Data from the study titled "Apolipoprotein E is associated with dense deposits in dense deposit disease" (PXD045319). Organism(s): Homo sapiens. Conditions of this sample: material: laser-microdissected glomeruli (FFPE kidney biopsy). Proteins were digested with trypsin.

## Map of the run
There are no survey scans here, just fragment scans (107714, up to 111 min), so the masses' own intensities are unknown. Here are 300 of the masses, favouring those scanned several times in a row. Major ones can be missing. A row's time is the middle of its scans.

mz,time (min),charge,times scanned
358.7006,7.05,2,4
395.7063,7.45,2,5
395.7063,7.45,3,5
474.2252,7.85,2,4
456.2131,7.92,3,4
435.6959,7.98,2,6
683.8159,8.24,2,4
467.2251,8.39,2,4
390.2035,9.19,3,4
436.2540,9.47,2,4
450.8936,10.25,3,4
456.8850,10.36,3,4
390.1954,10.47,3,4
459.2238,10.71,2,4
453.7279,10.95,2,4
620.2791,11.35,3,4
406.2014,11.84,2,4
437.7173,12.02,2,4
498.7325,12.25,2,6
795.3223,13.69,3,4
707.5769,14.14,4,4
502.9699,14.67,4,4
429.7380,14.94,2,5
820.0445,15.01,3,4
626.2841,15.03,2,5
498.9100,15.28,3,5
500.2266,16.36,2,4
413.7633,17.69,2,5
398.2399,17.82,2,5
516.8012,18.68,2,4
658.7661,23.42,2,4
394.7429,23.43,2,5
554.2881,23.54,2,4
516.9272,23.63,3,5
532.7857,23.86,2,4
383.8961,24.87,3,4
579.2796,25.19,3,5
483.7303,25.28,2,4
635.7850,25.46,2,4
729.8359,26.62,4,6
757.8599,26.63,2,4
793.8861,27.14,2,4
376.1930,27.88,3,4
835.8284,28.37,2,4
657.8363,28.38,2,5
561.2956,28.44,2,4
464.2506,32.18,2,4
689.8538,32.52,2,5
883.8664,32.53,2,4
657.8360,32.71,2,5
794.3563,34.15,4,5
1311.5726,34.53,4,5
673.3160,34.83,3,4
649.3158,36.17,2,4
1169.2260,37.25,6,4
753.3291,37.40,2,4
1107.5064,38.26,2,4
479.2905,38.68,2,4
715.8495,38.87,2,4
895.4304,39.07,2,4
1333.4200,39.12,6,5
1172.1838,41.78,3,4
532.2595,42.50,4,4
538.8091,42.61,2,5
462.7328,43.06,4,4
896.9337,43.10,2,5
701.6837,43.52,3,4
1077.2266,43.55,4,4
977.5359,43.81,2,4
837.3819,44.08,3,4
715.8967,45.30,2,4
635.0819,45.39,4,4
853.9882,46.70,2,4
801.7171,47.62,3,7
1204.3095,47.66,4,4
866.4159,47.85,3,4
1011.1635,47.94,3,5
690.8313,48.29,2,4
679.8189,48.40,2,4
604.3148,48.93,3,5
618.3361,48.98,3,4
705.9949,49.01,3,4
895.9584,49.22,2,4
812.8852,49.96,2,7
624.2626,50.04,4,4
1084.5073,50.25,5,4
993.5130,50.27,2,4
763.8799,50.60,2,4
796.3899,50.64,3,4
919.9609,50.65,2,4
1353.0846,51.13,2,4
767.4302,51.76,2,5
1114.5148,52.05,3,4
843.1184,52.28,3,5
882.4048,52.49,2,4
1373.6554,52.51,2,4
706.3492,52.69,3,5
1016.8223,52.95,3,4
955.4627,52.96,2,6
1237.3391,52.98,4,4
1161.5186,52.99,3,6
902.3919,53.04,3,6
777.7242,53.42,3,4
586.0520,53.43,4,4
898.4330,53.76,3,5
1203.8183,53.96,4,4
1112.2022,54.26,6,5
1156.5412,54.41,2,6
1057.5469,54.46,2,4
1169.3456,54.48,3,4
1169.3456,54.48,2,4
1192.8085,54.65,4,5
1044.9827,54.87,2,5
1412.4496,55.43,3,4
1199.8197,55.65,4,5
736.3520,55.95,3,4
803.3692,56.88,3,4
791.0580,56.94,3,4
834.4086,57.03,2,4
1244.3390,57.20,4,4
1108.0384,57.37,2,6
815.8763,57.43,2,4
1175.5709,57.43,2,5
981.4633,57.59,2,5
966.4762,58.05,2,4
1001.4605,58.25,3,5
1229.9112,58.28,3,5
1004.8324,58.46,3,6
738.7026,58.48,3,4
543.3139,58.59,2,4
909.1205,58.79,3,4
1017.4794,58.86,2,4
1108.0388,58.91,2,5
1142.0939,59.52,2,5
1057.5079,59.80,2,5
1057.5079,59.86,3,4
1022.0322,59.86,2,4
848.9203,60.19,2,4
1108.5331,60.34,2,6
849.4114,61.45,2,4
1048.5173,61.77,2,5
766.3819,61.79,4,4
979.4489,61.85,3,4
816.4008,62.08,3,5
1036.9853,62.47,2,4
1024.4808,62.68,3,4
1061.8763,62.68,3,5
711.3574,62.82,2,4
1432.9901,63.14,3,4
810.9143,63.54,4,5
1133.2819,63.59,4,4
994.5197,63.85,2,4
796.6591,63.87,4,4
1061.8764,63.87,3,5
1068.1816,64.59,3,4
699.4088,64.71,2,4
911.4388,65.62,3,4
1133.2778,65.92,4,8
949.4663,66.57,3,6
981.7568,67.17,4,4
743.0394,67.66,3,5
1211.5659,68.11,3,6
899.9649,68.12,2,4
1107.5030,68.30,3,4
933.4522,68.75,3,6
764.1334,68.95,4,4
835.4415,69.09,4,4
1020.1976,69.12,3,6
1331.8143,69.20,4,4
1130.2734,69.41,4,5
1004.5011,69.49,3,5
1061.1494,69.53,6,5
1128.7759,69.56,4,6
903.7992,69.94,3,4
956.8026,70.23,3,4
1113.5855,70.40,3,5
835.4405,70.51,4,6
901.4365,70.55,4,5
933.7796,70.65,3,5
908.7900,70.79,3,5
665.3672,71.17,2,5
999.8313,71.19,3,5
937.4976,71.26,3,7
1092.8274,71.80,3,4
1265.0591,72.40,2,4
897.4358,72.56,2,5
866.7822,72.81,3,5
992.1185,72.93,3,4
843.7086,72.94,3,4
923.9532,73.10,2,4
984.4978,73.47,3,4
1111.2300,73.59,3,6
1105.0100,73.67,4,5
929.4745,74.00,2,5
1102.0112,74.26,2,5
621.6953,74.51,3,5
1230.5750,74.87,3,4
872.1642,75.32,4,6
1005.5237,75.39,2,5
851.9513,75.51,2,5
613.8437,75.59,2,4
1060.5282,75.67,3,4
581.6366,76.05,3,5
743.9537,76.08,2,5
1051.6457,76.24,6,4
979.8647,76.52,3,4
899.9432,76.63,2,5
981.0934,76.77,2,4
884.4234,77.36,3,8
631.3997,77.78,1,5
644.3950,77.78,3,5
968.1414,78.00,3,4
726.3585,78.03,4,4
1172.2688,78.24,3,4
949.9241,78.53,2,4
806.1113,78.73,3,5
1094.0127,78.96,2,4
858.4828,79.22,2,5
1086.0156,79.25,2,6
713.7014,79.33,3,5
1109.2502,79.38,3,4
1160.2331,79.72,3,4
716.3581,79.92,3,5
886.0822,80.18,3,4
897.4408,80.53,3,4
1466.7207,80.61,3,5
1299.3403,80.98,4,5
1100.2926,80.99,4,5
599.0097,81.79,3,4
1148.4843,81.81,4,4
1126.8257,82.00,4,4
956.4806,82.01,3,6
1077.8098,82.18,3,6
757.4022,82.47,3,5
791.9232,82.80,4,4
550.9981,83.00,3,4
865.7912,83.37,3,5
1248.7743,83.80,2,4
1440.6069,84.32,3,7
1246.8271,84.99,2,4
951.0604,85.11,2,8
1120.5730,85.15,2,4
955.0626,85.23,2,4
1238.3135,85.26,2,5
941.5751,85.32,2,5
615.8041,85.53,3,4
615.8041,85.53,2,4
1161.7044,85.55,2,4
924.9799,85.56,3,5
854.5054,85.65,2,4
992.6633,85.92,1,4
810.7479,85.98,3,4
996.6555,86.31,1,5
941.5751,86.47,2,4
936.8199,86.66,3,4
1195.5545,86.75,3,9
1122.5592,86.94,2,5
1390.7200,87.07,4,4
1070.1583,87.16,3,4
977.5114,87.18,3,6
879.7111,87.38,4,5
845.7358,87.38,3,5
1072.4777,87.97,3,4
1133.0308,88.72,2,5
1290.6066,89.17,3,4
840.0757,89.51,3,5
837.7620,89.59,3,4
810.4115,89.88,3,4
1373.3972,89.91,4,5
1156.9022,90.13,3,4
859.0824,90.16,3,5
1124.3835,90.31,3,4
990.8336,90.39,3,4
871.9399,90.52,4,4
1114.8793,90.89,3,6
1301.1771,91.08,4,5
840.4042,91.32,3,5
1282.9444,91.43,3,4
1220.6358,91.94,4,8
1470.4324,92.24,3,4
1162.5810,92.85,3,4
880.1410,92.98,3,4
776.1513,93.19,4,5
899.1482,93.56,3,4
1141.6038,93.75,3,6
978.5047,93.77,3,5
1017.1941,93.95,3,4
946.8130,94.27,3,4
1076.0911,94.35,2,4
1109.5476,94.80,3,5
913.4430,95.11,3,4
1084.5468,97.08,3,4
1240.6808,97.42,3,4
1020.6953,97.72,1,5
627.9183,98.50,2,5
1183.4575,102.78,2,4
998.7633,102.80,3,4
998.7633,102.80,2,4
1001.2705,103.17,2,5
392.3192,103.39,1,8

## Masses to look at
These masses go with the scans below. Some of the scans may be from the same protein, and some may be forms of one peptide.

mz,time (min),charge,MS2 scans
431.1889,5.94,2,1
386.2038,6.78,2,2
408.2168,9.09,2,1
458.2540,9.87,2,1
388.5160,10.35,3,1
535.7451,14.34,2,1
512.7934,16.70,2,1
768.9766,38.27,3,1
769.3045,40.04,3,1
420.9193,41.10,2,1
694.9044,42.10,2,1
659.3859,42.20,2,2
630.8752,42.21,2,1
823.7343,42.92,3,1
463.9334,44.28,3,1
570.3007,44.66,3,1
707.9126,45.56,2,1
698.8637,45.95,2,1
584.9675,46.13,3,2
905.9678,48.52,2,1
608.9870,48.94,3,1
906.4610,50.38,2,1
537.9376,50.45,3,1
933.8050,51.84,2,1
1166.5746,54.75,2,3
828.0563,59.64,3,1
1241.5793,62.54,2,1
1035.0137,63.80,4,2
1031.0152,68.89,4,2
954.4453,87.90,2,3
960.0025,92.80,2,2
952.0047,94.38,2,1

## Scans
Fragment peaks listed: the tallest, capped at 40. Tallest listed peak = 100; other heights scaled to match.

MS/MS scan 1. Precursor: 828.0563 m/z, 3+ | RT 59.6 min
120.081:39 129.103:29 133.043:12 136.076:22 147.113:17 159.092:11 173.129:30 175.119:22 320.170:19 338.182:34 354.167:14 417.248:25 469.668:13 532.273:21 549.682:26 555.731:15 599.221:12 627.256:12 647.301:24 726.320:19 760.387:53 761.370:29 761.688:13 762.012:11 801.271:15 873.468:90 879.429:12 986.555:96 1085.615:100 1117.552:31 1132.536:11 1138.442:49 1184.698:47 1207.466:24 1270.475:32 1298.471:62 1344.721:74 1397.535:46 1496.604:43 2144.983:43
Likeliest peptide: SIHC(cam)EVC(cam)DHC(cam)VVLLLDDLER
Estimated probability: 99%
Marked peaks: 1085.615 -> y9, 986.555 -> y8, 873.468 -> y7, 1344.721 -> y11, 1298.471 -> b10, 760.387 -> y6, 1138.442 -> b9, 1184.698 -> y10, 1397.535 -> b11, 1496.604 -> b12, 2144.983 -> y17, 338.182 -> b3, 1270.475 -> a10, 173.129 -> a2, 417.248 -> y3, 647.301 -> y5, 175.119 -> y1, 532.273 -> y4, 320.170 -> b3-H2O, 726.320 -> b6, 133.043 -> immonium C(cam), 627.256 -> b5

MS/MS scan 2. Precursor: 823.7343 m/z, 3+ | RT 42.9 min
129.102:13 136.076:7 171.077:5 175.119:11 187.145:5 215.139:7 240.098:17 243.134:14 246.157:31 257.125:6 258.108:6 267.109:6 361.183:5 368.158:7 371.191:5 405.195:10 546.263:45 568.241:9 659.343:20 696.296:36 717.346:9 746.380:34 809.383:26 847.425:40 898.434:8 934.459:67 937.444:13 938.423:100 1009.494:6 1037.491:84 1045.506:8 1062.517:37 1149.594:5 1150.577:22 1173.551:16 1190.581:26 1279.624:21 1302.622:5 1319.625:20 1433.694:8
Likeliest peptide: HETAQ(deam)QLEVLEQQSTSLGQDAR
Estimated probability: 90%
Other candidates: HETAQQ(deam)LEVLEQQSTSLGQDAR [5%]
The peaks do not settle the modification site.
Marked peaks (best match): 938.423 -> b8, 1037.491 -> b9, 934.459 -> y9, 546.263 -> y5, 847.425 -> y8, 1062.517 -> y10, 696.296 -> b6, 746.380 -> y7, 246.157 -> y2, 1190.581 -> y11, 809.383 -> b7, 1150.577 -> b10, 1279.624 -> b11, 659.343 -> y6, 1319.625 -> y12, 1173.551 -> y11-NH3, 243.134 -> int LE, 175.119 -> y1, 405.195 -> b7 2+, 568.241 -> b5, 1045.506 -> y10-NH3, 215.139 -> int LE-CO, 368.158 -> b3, 258.108 -> int Q(deam)Q, 267.109 -> b2, 257.125 -> int QQ, 1009.494 -> a9, 361.183 -> y3, 371.191 -> int Q(deam)QL

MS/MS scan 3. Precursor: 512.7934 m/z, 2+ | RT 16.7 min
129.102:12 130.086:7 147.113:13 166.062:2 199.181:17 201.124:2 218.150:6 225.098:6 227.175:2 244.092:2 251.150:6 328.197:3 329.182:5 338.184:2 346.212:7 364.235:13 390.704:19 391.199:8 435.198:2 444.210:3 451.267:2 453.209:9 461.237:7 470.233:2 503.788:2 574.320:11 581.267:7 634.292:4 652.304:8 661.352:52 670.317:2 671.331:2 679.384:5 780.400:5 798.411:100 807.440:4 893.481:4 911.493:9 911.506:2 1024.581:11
Likeliest peptide: LLHSLDQAK
Estimated probability: 99%
Marked peaks: 798.411 -> y7, 661.352 -> y6, 390.704 -> y7-H2O 2+, 199.181 -> a2, 364.235 -> b3, 147.113 -> y1, 129.102 -> y1-H2O, 1024.581 -> precursor, 574.320 -> y5, 911.493 -> y8, 453.209 -> int HSLD, 391.199 -> y7-NH3 2+, 346.212 -> y3, 461.237 -> y4, 130.086 -> y1-NH3, 218.150 -> y2, 225.098 -> int HS, 251.150 -> int LH, 329.182 -> y3-NH3, 679.384 -> b6, 780.400 -> y7-H2O, 893.481 -> y8-H2O, 807.440 -> b7, 328.197 -> y3-H2O, 444.210 -> y4-NH3, 227.175 -> b2, 338.184 -> int LHS, 244.092 -> int DQ, 451.267 -> b4, 201.124 -> y2-NH3, 503.788 -> precursor-H2O 2+

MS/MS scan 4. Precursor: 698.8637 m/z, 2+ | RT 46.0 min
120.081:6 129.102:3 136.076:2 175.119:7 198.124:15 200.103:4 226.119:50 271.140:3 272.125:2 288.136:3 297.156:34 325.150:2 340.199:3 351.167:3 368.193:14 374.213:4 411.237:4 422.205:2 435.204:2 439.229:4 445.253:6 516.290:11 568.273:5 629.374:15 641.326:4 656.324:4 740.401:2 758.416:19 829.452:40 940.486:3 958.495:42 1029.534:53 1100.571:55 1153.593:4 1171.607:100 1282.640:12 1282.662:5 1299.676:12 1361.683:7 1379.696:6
Likeliest peptide: PQAAAEAELAAAQR
Estimated probability: 99%
Marked peaks: 1171.607 -> y12, 1100.571 -> y11, 1029.534 -> y10, 226.119 -> b2, 958.495 -> y9, 829.452 -> y8, 297.156 -> b3, 758.416 -> y7, 198.124 -> a2, 629.374 -> y6, 368.193 -> b4, 1299.676 -> y13, 1282.640 -> y13-NH3, 516.290 -> y5, 175.119 -> y1, 445.253 -> y4, 568.273 -> b6, 200.103 -> int QA, 439.229 -> b5, 1153.593 -> y12-H2O, 641.326 -> y13-H2O 2+, 411.237 -> a5, 374.213 -> y3, 940.486 -> y9-H2O, 340.199 -> a4, 271.140 -> int QAA, 351.167 -> b4-NH3, 422.205 -> b5-NH3, 272.125 -> int AAE, 740.401 -> y7-H2O

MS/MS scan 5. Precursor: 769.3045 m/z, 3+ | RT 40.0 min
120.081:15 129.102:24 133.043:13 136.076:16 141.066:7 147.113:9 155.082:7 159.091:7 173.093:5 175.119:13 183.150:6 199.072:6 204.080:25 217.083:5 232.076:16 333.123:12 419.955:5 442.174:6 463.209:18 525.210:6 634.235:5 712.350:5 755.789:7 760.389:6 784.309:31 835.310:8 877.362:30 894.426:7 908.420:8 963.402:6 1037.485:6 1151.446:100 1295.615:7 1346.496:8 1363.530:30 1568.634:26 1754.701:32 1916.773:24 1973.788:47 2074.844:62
Likeliest peptide: C(cam)ATGYWGFPN(deam)C(cam)RPC(cam)DC(cam)GAR
Estimated probability: 98%
Marked peaks: 1151.446 -> y9, 2074.844 -> y17, 1973.788 -> y16, 784.309 -> y13 2+, 1363.530 -> y11, 877.362 -> y14 2+, 1568.634 -> b13, 204.080 -> a2, 1916.773 -> y15, 463.209 -> y4, 136.076 -> immonium Y, 232.076 -> b2, 120.081 -> immonium F, 175.119 -> y1, 133.043 -> a1, 333.123 -> b3, 835.310 -> y7, 1346.496 -> y11-NH3, 159.091 -> immonium W, 755.789 -> y12 2+, 155.082 -> int AT-H2O, 173.093 -> int AT

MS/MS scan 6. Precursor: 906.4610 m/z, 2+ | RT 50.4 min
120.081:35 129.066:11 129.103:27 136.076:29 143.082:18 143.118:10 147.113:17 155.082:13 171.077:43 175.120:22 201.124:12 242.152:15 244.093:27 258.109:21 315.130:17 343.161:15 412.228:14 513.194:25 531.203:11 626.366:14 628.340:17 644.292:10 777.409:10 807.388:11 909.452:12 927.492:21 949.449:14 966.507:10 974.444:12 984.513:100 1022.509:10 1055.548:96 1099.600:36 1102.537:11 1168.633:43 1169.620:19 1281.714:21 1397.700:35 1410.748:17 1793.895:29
Likeliest peptide: DQASQ(deam)LLAGTEATLGHAK
Estimated probability: 98%
Marked peaks: 984.513 -> y10, 1055.548 -> y11, 1168.633 -> y12, 129.103 -> y1-H2O, 244.093 -> b2, 513.194 -> b5-H2O, 927.492 -> y9, 1281.714 -> y13, 315.130 -> b3, 1410.748 -> y14, 147.113 -> y1, 242.152 -> int LAG, 412.228 -> y4, 626.366 -> y6, 201.124 -> y2-NH3, 129.066 -> int AG, 531.203 -> b5, 966.507 -> y10-H2O, 644.292 -> b6

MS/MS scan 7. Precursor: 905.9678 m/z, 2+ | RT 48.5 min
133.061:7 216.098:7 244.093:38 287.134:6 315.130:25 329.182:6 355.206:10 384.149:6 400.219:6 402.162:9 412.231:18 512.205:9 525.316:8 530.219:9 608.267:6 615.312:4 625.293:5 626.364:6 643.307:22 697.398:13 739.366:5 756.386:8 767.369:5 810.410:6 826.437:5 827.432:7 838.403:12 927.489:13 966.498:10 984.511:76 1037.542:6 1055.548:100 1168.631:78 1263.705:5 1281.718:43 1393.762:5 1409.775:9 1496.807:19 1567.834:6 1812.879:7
Compared with scan 6, the neutral mass is about 0.99 Da lighter. Shared peaks include scan 6's b3, y4, y6, y9, y10, y11, y12 and y13. Shifted by that mass: scan 6's b5 to 530.219, b6 to 643.307, y14 to 1409.775.
Likeliest peptide: DQASQLLAGTEATLGHAK
Estimated probability: 99%
Marked peaks: 1055.548 -> y11, 1168.631 -> y12, 984.511 -> y10, 1281.718 -> y13, 244.093 -> b2, 315.130 -> b3, 643.307 -> b6, 1496.807 -> y15, 412.231 -> y4, 697.398 -> y7, 927.489 -> y9, 355.206 -> y3, 966.498 -> y10-H2O, 512.205 -> b5-H2O, 402.162 -> b4, 1409.775 -> y14, 530.219 -> b5, 756.386 -> b7, 525.316 -> y5, 827.432 -> b8, 216.098 -> a2, 1567.834 -> y16, 287.134 -> a3, 384.149 -> b4-H2O, 626.364 -> y6, 400.219 -> int ASQL, 1037.542 -> y11-H2O, 329.182 -> int SQL, 625.293 -> b6-H2O, 826.437 -> y8, 739.366 -> b7-NH3, 1263.705 -> y13-H2O, 615.312 -> a6

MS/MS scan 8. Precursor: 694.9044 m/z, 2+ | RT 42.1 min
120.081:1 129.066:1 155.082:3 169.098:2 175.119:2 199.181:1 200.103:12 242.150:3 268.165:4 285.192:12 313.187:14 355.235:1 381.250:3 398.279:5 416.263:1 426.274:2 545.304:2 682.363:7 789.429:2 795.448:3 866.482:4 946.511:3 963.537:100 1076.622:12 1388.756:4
Likeliest peptide: AGALLPAIHEQLR
Estimated probability: 99%
Marked peaks: 963.537 -> y8, 313.187 -> b4, 1076.622 -> y9, 200.103 -> b3, 285.192 -> a4, 682.363 -> y5, 398.279 -> a5, 866.482 -> y7, 946.511 -> y8-NH3, 795.448 -> y6, 242.150 -> int QL, 175.119 -> y1, 169.098 -> int PA, 545.304 -> y4, 426.274 -> b5, 355.235 -> int GALL, 416.263 -> y3, 129.066 -> b2

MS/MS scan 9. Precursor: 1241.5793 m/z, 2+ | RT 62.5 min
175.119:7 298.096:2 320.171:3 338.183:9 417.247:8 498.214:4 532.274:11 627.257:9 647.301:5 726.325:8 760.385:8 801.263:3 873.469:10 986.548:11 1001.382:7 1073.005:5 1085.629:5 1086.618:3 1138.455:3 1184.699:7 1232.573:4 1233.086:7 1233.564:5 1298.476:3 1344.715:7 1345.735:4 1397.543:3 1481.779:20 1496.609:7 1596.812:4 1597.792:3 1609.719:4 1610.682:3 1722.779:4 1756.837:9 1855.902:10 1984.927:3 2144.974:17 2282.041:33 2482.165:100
Same neutral mass as scan 1, in a different charge state, but 3 min later. The peaks in common include scan 1's y5, y6, y7, y8, y9, y10, y11 and y17.
Likeliest peptide: SIHC(cam)EVC(cam)DHC(cam)VVLLLDDLER
Estimated probability: 99%
Marked peaks: 2482.165 -> precursor, 2282.041 -> y18, 1481.779 -> y12, 2144.974 -> y17, 532.274 -> y4, 986.548 -> y8, 1855.902 -> y15, 873.469 -> y7, 1756.837 -> y14, 338.183 -> b3, 627.257 -> b5, 760.385 -> y6, 417.247 -> y3, 726.325 -> b6, 175.119 -> y1, 1001.382 -> b8, 1496.609 -> b12, 1344.715 -> y11, 1184.699 -> y10, 1085.629 -> y9, 647.301 -> y5, 1073.005 -> y17 2+, 498.214 -> b4, 1232.573 -> precursor-H2O 2+, 1722.779 -> b14, 1596.812 -> y13, 320.171 -> b3-H2O, 1298.476 -> b10, 1397.543 -> b11, 298.096 -> int HC(cam)

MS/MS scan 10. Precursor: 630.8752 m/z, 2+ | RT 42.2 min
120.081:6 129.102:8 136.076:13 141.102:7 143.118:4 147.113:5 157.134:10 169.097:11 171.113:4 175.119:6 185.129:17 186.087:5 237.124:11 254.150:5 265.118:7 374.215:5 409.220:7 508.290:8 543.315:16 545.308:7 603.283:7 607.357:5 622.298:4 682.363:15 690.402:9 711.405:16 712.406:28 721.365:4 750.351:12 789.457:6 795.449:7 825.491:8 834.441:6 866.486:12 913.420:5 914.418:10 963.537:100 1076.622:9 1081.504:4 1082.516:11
Compared with scan 8, this peptide measures about 128.06 Da lighter. Recurring here: that scan's y1, y4, y5, y6, y7, y8 and y9. Shifted by that mass: scan 8's b4 to 185.129 (b2 here).
Likeliest peptide: ALLPAIHEQLR
Estimated probability: 99%
Marked peaks: 963.537 -> y8, 185.129 -> b2, 682.363 -> y5, 866.486 -> y7, 169.097 -> int PA, 157.134 -> a2, 1076.622 -> y9, 141.102 -> int PA-CO, 795.449 -> y6, 545.308 -> y4, 175.119 -> y1

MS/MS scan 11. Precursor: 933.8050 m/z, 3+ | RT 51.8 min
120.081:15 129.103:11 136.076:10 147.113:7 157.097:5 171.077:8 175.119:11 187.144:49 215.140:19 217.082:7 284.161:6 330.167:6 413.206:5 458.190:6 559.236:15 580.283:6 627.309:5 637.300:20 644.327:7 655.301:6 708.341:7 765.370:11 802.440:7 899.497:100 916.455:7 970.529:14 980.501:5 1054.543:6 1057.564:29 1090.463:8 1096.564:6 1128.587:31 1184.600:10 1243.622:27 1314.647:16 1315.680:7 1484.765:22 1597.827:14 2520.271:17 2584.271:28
Likeliest peptide: TLSELM(ox)SQTGHLGLAN(deam)ASAPSGEQLLR at M+1
Estimated probability: 90%
Marked peaks: 899.497 -> y8, 187.144 -> a2, 1128.587 -> y11, 1057.564 -> y10, 2584.271 -> y25, 1243.622 -> y12, 1484.765 -> b14, 215.140 -> b2, 2520.271 -> y25-CH4SO, 1314.647 -> b12, 970.529 -> y9, 175.119 -> y1, 1184.600 -> y23 2+, 217.082 -> int SE, 802.440 -> y7, 330.167 -> int LSE, 284.161 -> b3-H2O, 1054.543 -> y21 2+, 413.206 -> b4-H2O

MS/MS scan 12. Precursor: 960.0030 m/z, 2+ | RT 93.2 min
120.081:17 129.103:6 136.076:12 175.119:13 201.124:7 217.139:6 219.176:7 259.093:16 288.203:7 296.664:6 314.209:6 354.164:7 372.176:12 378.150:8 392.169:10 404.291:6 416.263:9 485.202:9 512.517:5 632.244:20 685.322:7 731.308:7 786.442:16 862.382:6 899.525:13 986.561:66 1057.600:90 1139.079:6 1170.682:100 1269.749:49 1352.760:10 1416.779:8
Likeliest peptide: EELMM(ox)VLASLEQLQIR
Estimated probability: 98%
Marked peaks: 1170.682 -> y10, 1057.600 -> y9, 986.561 -> y8, 1269.749 -> y11, 632.244 -> b5-H2O, 786.442 -> y6, 259.093 -> b2, 175.119 -> y1, 899.525 -> y7, 372.176 -> b3, 392.169 -> int LMM(ox), 416.263 -> y3, 485.202 -> b4-H2O, 1416.779 -> y12, 378.150 -> int MM(ox)V, 288.203 -> y2, 354.164 -> b3-H2O, 731.308 -> b6-H2O, 685.322 -> b6-CH4SO, 201.124 -> int SL

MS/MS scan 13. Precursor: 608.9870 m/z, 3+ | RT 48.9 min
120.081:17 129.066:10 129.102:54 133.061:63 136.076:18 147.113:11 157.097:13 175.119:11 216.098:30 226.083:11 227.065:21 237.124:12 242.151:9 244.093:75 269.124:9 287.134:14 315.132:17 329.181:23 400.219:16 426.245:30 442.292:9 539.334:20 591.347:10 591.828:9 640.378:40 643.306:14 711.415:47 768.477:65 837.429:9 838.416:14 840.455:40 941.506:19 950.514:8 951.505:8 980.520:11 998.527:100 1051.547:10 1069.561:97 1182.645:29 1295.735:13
Likeliest peptide: no confident match

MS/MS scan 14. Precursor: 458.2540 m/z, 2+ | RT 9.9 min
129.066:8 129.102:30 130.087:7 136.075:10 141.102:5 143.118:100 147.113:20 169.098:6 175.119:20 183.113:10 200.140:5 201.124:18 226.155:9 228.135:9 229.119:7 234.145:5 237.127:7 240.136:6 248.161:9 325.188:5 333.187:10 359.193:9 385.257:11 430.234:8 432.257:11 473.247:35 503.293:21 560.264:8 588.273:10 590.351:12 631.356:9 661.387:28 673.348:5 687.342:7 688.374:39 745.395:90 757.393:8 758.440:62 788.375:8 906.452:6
Likeliest peptide: (cam)-LGGQAVGTR
Estimated probability: 85%
Marked peaks: 143.118 -> a1, 745.395 -> y8, 688.374 -> y7, 503.293 -> y5, 175.119 -> y1, 432.257 -> y4, 333.187 -> y3, 228.135 -> b2, 631.356 -> y6, 200.140 -> a2

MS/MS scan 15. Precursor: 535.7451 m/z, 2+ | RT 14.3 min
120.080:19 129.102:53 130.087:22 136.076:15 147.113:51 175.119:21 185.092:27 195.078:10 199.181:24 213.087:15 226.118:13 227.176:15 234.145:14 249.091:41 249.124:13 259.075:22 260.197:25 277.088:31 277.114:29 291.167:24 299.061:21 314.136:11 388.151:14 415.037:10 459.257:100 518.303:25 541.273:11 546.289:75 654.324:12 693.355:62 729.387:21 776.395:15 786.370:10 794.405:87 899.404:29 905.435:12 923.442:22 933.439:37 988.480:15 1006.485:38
Likeliest peptide: M(ox)Q(deam)TFSPAGSK
Estimated probability: 99%
Marked peaks: 459.257 -> y5, 794.405 -> y8, 546.289 -> y6, 693.355 -> y7, 129.102 -> y1-H2O, 147.113 -> y1, 249.091 -> a2, 277.088 -> b2, 185.092 -> int SP, 291.167 -> y3, 259.075 -> b2-H2O, 923.442 -> y9, 130.087 -> y1-NH3, 120.080 -> immonium F, 213.087 -> b2-CH4SO, 776.395 -> y8-H2O, 234.145 -> y2, 226.118 -> int PAG, 249.124 -> int TF, 905.435 -> y9-H2O, 314.136 -> b3-CH4SO

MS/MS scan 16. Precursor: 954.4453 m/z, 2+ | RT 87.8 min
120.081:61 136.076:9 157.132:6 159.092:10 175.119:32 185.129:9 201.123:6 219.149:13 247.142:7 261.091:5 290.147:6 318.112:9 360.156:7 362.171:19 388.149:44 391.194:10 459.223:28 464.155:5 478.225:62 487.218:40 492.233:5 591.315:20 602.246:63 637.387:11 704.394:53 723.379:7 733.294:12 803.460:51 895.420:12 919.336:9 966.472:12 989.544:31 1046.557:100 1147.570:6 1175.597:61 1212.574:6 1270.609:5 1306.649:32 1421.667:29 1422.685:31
Likeliest peptide: (pyro)-QEFVDMEGWVLLSTDR
Estimated probability: 99%
Marked peaks: 1046.557 -> y9, 602.246 -> b5, 478.225 -> y4, 1175.597 -> y10, 120.081 -> immonium F, 704.394 -> y6, 803.460 -> y7, 388.149 -> b3, 487.218 -> b4, 175.119 -> y1, 1306.649 -> y11, 989.544 -> y8, 1421.667 -> y12, 459.223 -> a4, 591.315 -> y5, 362.171 -> int FVD, 219.149 -> int FV-CO, 733.294 -> b6, 159.092 -> immonium W, 391.194 -> y3, 318.112 -> int MEG, 919.336 -> b8, 360.156 -> a3, 247.142 -> int FV, 290.147 -> y2, 201.123 -> int LS, 261.091 -> int ME

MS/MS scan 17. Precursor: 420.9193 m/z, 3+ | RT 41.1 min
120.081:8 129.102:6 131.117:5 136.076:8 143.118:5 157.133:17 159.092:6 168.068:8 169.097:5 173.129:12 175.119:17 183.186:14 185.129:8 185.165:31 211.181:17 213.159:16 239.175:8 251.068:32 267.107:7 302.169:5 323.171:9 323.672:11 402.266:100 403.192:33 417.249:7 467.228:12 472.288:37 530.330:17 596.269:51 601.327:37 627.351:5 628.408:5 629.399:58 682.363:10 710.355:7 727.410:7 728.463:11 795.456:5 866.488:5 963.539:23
The same neutral mass as scan 10, at another charge. Shared peaks include scan 10's b2, y1, y5, y6, y7 and y8.
Likeliest peptide: ALLPAIHEQLR
Estimated probability: 90%
Marked peaks: 963.539 -> y8, 157.133 -> a2, 175.119 -> y1, 682.363 -> y5, 185.129 -> b2, 866.488 -> y7, 795.456 -> y6

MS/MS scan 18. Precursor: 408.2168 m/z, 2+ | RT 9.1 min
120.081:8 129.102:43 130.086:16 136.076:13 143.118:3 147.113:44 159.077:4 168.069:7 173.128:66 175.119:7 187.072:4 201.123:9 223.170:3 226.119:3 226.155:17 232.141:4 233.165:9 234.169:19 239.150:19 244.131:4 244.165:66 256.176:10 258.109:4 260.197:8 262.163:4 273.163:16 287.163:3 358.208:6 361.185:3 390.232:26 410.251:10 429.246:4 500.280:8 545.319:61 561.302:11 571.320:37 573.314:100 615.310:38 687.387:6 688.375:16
Likeliest peptide: SLDAANPK
Estimated probability: 99%
Marked peaks: 244.165 -> y2, 173.128 -> a2, 147.113 -> y1, 129.102 -> y1-H2O, 615.310 -> y6, 226.155 -> y2-H2O, 130.086 -> y1-NH3, 201.123 -> b2, 500.280 -> y5, 358.208 -> y3, 429.246 -> y4, 258.109 -> int DAA

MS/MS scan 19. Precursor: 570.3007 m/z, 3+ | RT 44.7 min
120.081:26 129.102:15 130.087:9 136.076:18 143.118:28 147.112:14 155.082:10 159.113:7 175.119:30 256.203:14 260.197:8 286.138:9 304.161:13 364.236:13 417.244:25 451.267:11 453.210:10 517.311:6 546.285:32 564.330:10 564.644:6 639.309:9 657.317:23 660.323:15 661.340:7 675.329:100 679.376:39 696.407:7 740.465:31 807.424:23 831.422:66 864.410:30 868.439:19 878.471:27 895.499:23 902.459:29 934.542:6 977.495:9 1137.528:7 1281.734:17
Compared with scan 3, this peptide measures about 684.31 Da heavier. The peaks in common include scan 3's b3, b4, b6 and b7. Moved by the same mass: that scan's y1 to 831.422 (y6 here), y2 to 902.459 (y7 here).
Likeliest peptide: LLHSLDQAK(fo)EELER
Estimated probability: 90%
Marked peaks: 675.329 -> y5, 831.422 -> y6, 679.376 -> b6, 546.285 -> y4, 175.119 -> y1, 902.459 -> y7, 878.471 -> b8, 417.244 -> y3, 657.317 -> y5-H2O, 807.424 -> b7, 364.236 -> b3, 304.161 -> y2, 451.267 -> b4, 453.210 -> int HSLD, 286.138 -> int K(fo)E

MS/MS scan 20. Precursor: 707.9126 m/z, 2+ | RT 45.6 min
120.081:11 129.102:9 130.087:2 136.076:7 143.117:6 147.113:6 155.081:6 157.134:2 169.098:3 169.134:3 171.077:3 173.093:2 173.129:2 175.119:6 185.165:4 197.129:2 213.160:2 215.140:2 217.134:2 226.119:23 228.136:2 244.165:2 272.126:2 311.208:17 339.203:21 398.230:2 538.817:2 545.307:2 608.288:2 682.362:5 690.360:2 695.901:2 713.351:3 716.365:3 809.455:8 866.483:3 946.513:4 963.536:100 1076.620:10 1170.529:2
Against scan 8, the neutral mass is about 26.02 Da heavier. The peaks in common include that scan's y1, y4, y5, y7, y8 and y9. Moved by the same mass: scan 8's b2 to 155.081, b3 to 226.119, b4 to 339.203.
Likeliest peptide: (+26)-AGALLPAIHEQLR
Estimated probability: 85%
Marked peaks: 963.536 -> y8, 226.119 -> b3, 339.203 -> b4, 311.208 -> a4, 1076.620 -> y9, 155.081 -> b2, 175.119 -> y1, 682.362 -> y5, 946.513 -> y8-NH3, 169.098 -> int PA, 866.483 -> y7, 545.307 -> y4, 398.230 -> y6 2+, 538.817 -> y9 2+

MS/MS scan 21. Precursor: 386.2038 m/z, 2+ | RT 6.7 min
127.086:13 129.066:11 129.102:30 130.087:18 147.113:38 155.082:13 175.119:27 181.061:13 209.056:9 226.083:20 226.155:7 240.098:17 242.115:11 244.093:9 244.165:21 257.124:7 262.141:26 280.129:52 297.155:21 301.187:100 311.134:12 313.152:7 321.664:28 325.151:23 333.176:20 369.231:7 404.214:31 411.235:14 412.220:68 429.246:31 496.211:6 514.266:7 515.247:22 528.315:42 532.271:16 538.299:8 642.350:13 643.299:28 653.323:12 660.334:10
Likeliest peptide: ENVQGPK
Estimated probability: 99%
Marked peaks: 301.187 -> y3, 412.220 -> y4-NH3, 528.315 -> y5, 147.113 -> y1, 429.246 -> y4, 129.102 -> y1-H2O, 325.151 -> b3-H2O, 244.165 -> y2, 226.083 -> b2-H2O, 130.087 -> y1-NH3, 411.235 -> y4-H2O, 642.350 -> y6, 127.086 -> int GP-CO, 155.082 -> int GP, 244.093 -> b2, 226.155 -> y2-H2O

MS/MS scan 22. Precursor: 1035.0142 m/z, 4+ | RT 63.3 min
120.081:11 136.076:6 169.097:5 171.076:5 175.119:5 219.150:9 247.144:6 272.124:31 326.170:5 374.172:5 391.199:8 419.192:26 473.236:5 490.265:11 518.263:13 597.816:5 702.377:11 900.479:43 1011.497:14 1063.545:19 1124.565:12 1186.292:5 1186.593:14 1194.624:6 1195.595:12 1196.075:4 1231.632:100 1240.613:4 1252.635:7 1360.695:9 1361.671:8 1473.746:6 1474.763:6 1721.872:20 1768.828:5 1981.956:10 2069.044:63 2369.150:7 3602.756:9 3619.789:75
Likeliest peptide: GDVFVPM(ox)ESRPDVVLQGNQMSITFLEPAYPTPGHVHR
Estimated probability: 60%
Other candidates: GDVFVPMESRPDVVLQGNQM(ox)SITFLEPAYPTPGHVHR [30%]
The peaks do not settle the modification site.
Marked peaks (best match): 1231.632 -> y11, 3619.789 -> y32, 900.479 -> y8, 272.124 -> b3, 419.192 -> b4, 1721.872 -> y15, 1063.545 -> y9, 518.263 -> b5, 120.081 -> immonium F, 490.265 -> a5, 702.377 -> y6, 1981.956 -> b36 2+, 1360.695 -> y12, 3602.756 -> y32-NH3, 219.150 -> int VF-CO, 391.199 -> a4, 136.076 -> immonium Y, 247.144 -> int VF, 1473.746 -> y13, 169.097 -> int PA, 175.119 -> y1, 1240.613 -> y22 2+

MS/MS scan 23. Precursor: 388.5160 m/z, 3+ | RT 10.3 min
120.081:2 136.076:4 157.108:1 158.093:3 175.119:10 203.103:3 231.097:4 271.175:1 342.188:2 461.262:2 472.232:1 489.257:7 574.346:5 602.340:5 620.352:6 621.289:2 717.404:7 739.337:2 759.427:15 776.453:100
Likeliest peptide: YELHSETQ(deam)R
Estimated probability: 55%
Marked peaks: 175.119 -> y1, 136.076 -> immonium Y, 158.093 -> y1-NH3, 621.289 -> y5, 157.108 -> y1-H2O

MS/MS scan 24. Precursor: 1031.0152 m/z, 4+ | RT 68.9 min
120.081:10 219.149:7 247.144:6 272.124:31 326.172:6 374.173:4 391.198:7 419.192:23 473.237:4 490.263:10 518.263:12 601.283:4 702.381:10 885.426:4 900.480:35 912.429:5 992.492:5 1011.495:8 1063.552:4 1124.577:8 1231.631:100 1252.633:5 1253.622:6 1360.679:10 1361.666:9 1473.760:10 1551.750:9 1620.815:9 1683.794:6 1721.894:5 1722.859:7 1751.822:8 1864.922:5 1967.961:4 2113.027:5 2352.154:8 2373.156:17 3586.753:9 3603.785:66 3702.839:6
Likeliest peptide: GDVFVPMESRPDVVLQGNQMSITFLEPAYPTPGHVHR
Estimated probability: 90%
Marked peaks: 1231.631 -> y11, 3603.785 -> y32, 900.480 -> y8, 272.124 -> b3, 419.192 -> b4, 518.263 -> b5, 490.263 -> a5, 1360.679 -> y12, 702.381 -> y6, 120.081 -> immonium F, 1473.760 -> y13, 1620.815 -> y14, 3586.753 -> y32-NH3, 2352.154 -> y21, 391.198 -> a4, 219.149 -> int VF-CO, 247.144 -> int VF, 3702.839 -> y33, 1721.894 -> y15, 1063.552 -> y9

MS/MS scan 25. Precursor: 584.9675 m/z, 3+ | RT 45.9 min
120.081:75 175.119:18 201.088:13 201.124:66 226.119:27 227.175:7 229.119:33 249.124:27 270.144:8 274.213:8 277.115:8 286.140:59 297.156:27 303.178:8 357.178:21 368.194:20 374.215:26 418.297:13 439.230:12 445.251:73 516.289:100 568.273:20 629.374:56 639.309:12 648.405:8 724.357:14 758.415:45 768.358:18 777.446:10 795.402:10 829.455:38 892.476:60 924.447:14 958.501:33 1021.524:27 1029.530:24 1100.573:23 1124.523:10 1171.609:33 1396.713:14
Relative to scan 4, the neutral mass is about 356.17 Da heavier. The peaks in common include that scan's y5, y6, y7, y8, y9, y10, y11 and y12. Moved by the same mass: scan 4's b4 to 724.357 (b8 here), b5 to 795.402 (b9 here), b6 to 924.447 (b10 here).
Likeliest peptide: DLGAPQAAAEAELAAAQR
Estimated probability: 99%
Marked peaks: 516.289 -> y5, 445.251 -> y4, 201.124 -> a2, 286.140 -> b3, 629.374 -> y6, 758.415 -> y7, 829.455 -> y8, 229.119 -> b2, 958.501 -> y9, 1171.609 -> y12, 297.156 -> int APQ, 226.119 -> int PQ, 374.215 -> y3, 1029.530 -> y10, 1100.573 -> y11, 357.178 -> b4, 568.273 -> int PQAAAE, 368.194 -> int APQA, 175.119 -> y1, 1396.713 -> y14, 924.447 -> b10, 724.357 -> b8, 201.088 -> int AE, 439.230 -> int PQAAA, 795.402 -> b9, 1124.523 -> b12, 303.178 -> y2

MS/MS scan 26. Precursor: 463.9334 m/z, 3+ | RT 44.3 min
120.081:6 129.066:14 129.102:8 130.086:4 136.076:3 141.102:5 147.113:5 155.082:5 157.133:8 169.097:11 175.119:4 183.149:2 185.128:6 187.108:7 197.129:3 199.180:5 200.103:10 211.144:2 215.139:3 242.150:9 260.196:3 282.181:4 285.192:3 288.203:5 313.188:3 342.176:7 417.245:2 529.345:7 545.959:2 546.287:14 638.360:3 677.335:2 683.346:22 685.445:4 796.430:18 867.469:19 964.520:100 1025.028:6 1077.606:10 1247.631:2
Relative to scan 8, the neutral mass is about 0.98 Da heavier. Recurring here: that scan's b2, b3, b4 and y1. Shifted by that mass: that scan's y3 to 417.245, y4 to 546.287, y5 to 683.346, y6 to 796.430, y7 to 867.469.
Likeliest peptide: AGALLPAIHEQ(deam)LR
Estimated probability: 99%
Marked peaks: 964.520 -> y8, 683.346 -> y5, 867.469 -> y7, 796.430 -> y6, 546.287 -> y4, 129.066 -> b2, 169.097 -> int PA, 1077.606 -> y9, 200.103 -> b3, 242.150 -> int GAL, 157.133 -> int AL-CO, 342.176 -> y5 2+, 185.128 -> int AL, 141.102 -> int PA-CO, 288.203 -> y2, 175.119 -> y1, 282.181 -> int LPA, 285.192 -> a4, 313.188 -> b4, 417.245 -> y3, 211.144 -> int LP, 183.149 -> int LP-CO

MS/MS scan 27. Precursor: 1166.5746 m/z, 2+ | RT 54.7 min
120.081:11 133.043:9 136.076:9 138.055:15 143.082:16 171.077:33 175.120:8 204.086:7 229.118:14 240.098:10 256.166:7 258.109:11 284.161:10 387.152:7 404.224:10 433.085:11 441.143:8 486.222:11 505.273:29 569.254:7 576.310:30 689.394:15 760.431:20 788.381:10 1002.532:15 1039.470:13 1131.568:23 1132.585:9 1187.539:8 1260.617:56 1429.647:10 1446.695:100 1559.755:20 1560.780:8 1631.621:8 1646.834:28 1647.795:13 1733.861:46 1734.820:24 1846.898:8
Likeliest peptide: VQ(deam)EQLSSLWEENQALATQTR
Estimated probability: 95%
Marked peaks: 1446.695 -> y12, 1260.617 -> y11, 1733.861 -> y15, 576.310 -> y5, 505.273 -> y4, 1646.834 -> y14, 1131.568 -> y10, 760.431 -> y7, 689.394 -> y6, 1002.532 -> y9, 229.118 -> b2, 258.109 -> int EQ, 486.222 -> b4, 240.098 -> int EQ-H2O, 404.224 -> y3, 175.120 -> y1, 256.166 -> int ALA, 387.152 -> int Q(deam)EQ

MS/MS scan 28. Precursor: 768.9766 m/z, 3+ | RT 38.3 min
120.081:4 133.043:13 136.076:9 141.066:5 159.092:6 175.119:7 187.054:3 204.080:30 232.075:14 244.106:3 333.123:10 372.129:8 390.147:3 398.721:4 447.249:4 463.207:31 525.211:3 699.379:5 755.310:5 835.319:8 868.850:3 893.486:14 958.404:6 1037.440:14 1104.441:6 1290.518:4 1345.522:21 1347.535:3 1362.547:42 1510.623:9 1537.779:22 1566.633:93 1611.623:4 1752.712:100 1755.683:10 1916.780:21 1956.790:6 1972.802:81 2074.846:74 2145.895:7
Compared with scan 5, this peptide measures about 0.98 Da lighter. Shared peaks include scan 5's b2, b3, y1, y4 and y7. Shifted by that mass, divided by the ion's charge: that scan's y11 to 1362.547, y12 2+ to 755.310, y16 to 1972.802.
Likeliest peptide: C(cam)ATGYWGFPNC(cam)RPC(cam)DC(cam)GAR
Estimated probability: 99%
Marked peaks: 1752.712 -> y14, 1566.633 -> y13, 1972.802 -> y16, 1362.547 -> y11, 463.207 -> y4, 204.080 -> a2, 1345.522 -> y11-NH3, 1037.440 -> y17 2+, 232.075 -> b2, 133.043 -> a1, 333.123 -> b3, 136.076 -> immonium Y, 835.319 -> y7, 372.129 -> b4-H2O, 175.119 -> y1, 159.092 -> immonium W, 958.404 -> y15 2+, 755.310 -> y12 2+, 120.081 -> immonium F, 244.106 -> int WG, 390.147 -> b4

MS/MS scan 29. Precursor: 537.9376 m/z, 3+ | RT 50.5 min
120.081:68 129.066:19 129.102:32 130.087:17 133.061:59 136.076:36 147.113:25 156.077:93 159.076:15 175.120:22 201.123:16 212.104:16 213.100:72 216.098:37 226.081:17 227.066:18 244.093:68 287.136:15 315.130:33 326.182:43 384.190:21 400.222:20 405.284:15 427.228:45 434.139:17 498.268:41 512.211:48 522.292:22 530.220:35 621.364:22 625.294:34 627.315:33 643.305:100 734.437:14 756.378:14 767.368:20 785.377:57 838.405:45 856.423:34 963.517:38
Compared with scan 7, the neutral mass is about 199.13 Da lighter. Recurring here: that scan's b2, b3, b5 and b6. Shifted by that mass: that scan's y3 to 156.077 (y1 here), y4 to 213.100 (y2 here), y5 to 326.182 (y3 here), y6 to 427.228 (y4 here), y7 to 498.268 (y5 here).
Likeliest peptide: DQASQLLAGTEATLGH
Estimated probability: 99%
Marked peaks: 643.305 -> b6, 156.077 -> y1, 213.100 -> y2, 244.093 -> b2, 785.377 -> y8, 512.211 -> b5-H2O, 427.228 -> y4, 838.405 -> y9-H2O, 326.182 -> y3, 498.268 -> y5, 216.098 -> a2, 530.220 -> b5, 625.294 -> b6-H2O, 856.423 -> y9, 627.315 -> y6, 315.130 -> b3, 384.190 -> y8-H2O 2+, 400.222 -> int ASQL, 767.368 -> y8-H2O, 129.066 -> int AG, 227.066 -> b2-NH3, 226.081 -> b2-H2O, 159.076 -> int AS, 287.136 -> a3

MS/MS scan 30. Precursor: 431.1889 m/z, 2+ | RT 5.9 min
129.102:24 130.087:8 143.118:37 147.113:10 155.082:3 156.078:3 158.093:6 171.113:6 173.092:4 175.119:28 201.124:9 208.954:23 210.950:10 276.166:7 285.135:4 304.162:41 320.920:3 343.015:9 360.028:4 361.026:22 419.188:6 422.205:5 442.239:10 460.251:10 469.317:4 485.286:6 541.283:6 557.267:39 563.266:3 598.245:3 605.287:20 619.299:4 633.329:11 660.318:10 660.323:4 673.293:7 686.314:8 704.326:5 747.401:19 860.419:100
Likeliest peptide: no peptide assigned

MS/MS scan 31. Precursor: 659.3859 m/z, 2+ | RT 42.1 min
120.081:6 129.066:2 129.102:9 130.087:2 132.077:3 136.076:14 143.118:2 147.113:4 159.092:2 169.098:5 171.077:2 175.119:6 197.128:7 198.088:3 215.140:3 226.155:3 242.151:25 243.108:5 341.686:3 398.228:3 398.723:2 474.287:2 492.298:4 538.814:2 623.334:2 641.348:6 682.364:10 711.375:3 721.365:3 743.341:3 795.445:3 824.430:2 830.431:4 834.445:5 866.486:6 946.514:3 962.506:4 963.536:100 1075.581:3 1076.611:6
Against scan 17, this peptide measures about 57.02 Da heavier. Shared peaks include that scan's y1, y5, y6, y7 and y8. Moved by the same mass: scan 17's b2 to 242.151 (b3 here).
Likeliest peptide: GALLPAIHEQLR
Estimated probability: 99%
Marked peaks: 963.536 -> y8, 242.151 -> b3, 682.364 -> y5, 175.119 -> y1, 1076.611 -> y9, 866.486 -> y7, 169.098 -> int PA, 398.228 -> y6 2+, 946.514 -> y8-NH3, 795.445 -> y6, 538.814 -> y9 2+, 129.066 -> b2

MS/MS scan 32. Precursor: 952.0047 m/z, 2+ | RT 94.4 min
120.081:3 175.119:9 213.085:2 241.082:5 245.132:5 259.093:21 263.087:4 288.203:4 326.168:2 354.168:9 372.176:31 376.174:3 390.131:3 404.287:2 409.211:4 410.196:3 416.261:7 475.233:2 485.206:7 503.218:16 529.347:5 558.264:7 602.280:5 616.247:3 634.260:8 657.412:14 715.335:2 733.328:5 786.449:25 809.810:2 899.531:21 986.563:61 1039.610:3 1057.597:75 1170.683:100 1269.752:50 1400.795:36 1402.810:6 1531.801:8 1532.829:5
Compared with scan 12, this peptide measures about 16.00 Da lighter. Shared peaks include that scan's y2, y3, y6, y7, y8, y9, y10 and y11. Shifted by that mass: scan 12's y12 to 1400.795.
Likeliest peptide: EELMMVLASLEQLQIR
Estimated probability: 99%
Marked peaks: 1170.683 -> y10, 1057.597 -> y9, 986.563 -> y8, 1269.752 -> y11, 1400.795 -> y12, 372.176 -> b3, 786.449 -> y6, 899.531 -> y7, 259.093 -> b2, 503.218 -> b4, 657.412 -> y5, 175.119 -> y1, 354.168 -> b3-H2O, 634.260 -> b5, 485.206 -> b4-H2O, 416.261 -> y3, 241.082 -> b2-H2O, 529.347 -> y4, 733.328 -> b6, 245.132 -> int LM, 288.203 -> y2, 263.087 -> int MM, 376.174 -> int LMM, 616.247 -> b5-H2O

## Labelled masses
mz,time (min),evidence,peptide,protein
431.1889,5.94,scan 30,unknown,-
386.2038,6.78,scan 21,ENVQGPK,LAMA5
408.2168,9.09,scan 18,SLDAANPK,LAMA5
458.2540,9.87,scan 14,(cam)-LGGQAVGTR,LAMA5
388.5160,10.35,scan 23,YELHSETQ(deam)R (uncertain),"LAMA5, if the peptide is right"
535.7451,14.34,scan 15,M(ox)Q(deam)TFSPAGSK,LAMA5
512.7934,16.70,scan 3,LLHSLDQAK,LAMA5
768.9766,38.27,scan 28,C(cam)ATGYWGFPNC(cam)RPC(cam)DC(cam)GAR,LAMA5
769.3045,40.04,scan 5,C(cam)ATGYWGFPN(deam)C(cam)RPC(cam)DC(cam)GAR,LAMA5
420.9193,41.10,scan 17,ALLPAIHEQLR,LAMA5
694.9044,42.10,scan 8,AGALLPAIHEQLR,LAMA5
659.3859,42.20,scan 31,GALLPAIHEQLR,LAMA5
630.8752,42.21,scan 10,ALLPAIHEQLR,LAMA5
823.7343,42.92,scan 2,HETAQ(deam)QLEVLEQQSTSLGQDAR (site uncertain),LAMA5
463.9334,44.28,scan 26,AGALLPAIHEQ(deam)LR,LAMA5
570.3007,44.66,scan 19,LLHSLDQAK(fo)EELER,LAMA5
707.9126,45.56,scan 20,(+26)-AGALLPAIHEQLR,LAMA5
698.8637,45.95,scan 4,PQAAAEAELAAAQR,LAMA5
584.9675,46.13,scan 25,DLGAPQAAAEAELAAAQR,LAMA5
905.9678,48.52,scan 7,DQASQLLAGTEATLGHAK,LAMA5
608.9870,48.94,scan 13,unknown,-
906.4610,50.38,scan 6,DQASQ(deam)LLAGTEATLGHAK,LAMA5
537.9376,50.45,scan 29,DQASQLLAGTEATLGH,LAMA5
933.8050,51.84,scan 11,TLSELM(ox)SQTGHLGLAN(deam)ASAPSGEQLLR at M+1,LAMA5
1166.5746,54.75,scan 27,VQ(deam)EQLSSLWEENQALATQTR,LAMA5
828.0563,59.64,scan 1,SIHC(cam)EVC(cam)DHC(cam)VVLLLDDLER,LAMA5
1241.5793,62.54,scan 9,SIHC(cam)EVC(cam)DHC(cam)VVLLLDDLER,LAMA5
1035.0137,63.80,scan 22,GDVFVPM(ox)ESRPDVVLQGNQMSITFLEPAYPTPGHVHR (site uncertain),LAMA5
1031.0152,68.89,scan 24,GDVFVPMESRPDVVLQGNQMSITFLEPAYPTPGHVHR,LAMA5
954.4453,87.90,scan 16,(pyro)-QEFVDMEGWVLLSTDR,LAMA5
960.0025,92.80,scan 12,EELMM(ox)VLASLEQLQIR,LAMA5
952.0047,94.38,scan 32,EELMMVLASLEQLQIR,LAMA5

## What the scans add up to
- Scans 1, 2, 3, 4, 5, 6, 7, 8, 9, 10, 11, 12, 14, 15, 16, 17, 18, 19, 20, 21, 22, 24, 25, 26, 27, 28, 29, 31 and 32: 21 peptides of Laminin subunit alpha-5 (LAMA5, O15230). These scans cover residues 1471-1489, 1600-1606, 1616-1623, 1645-1660, 1723-1759, 1781-1796, 2161-2193, 2227-2248, 2250-2276, 2288-2314, 2330-2347, 2352-2371, 2443-2456 and 2472-2481 of its 3695 residues. Scan 23 may belong here too.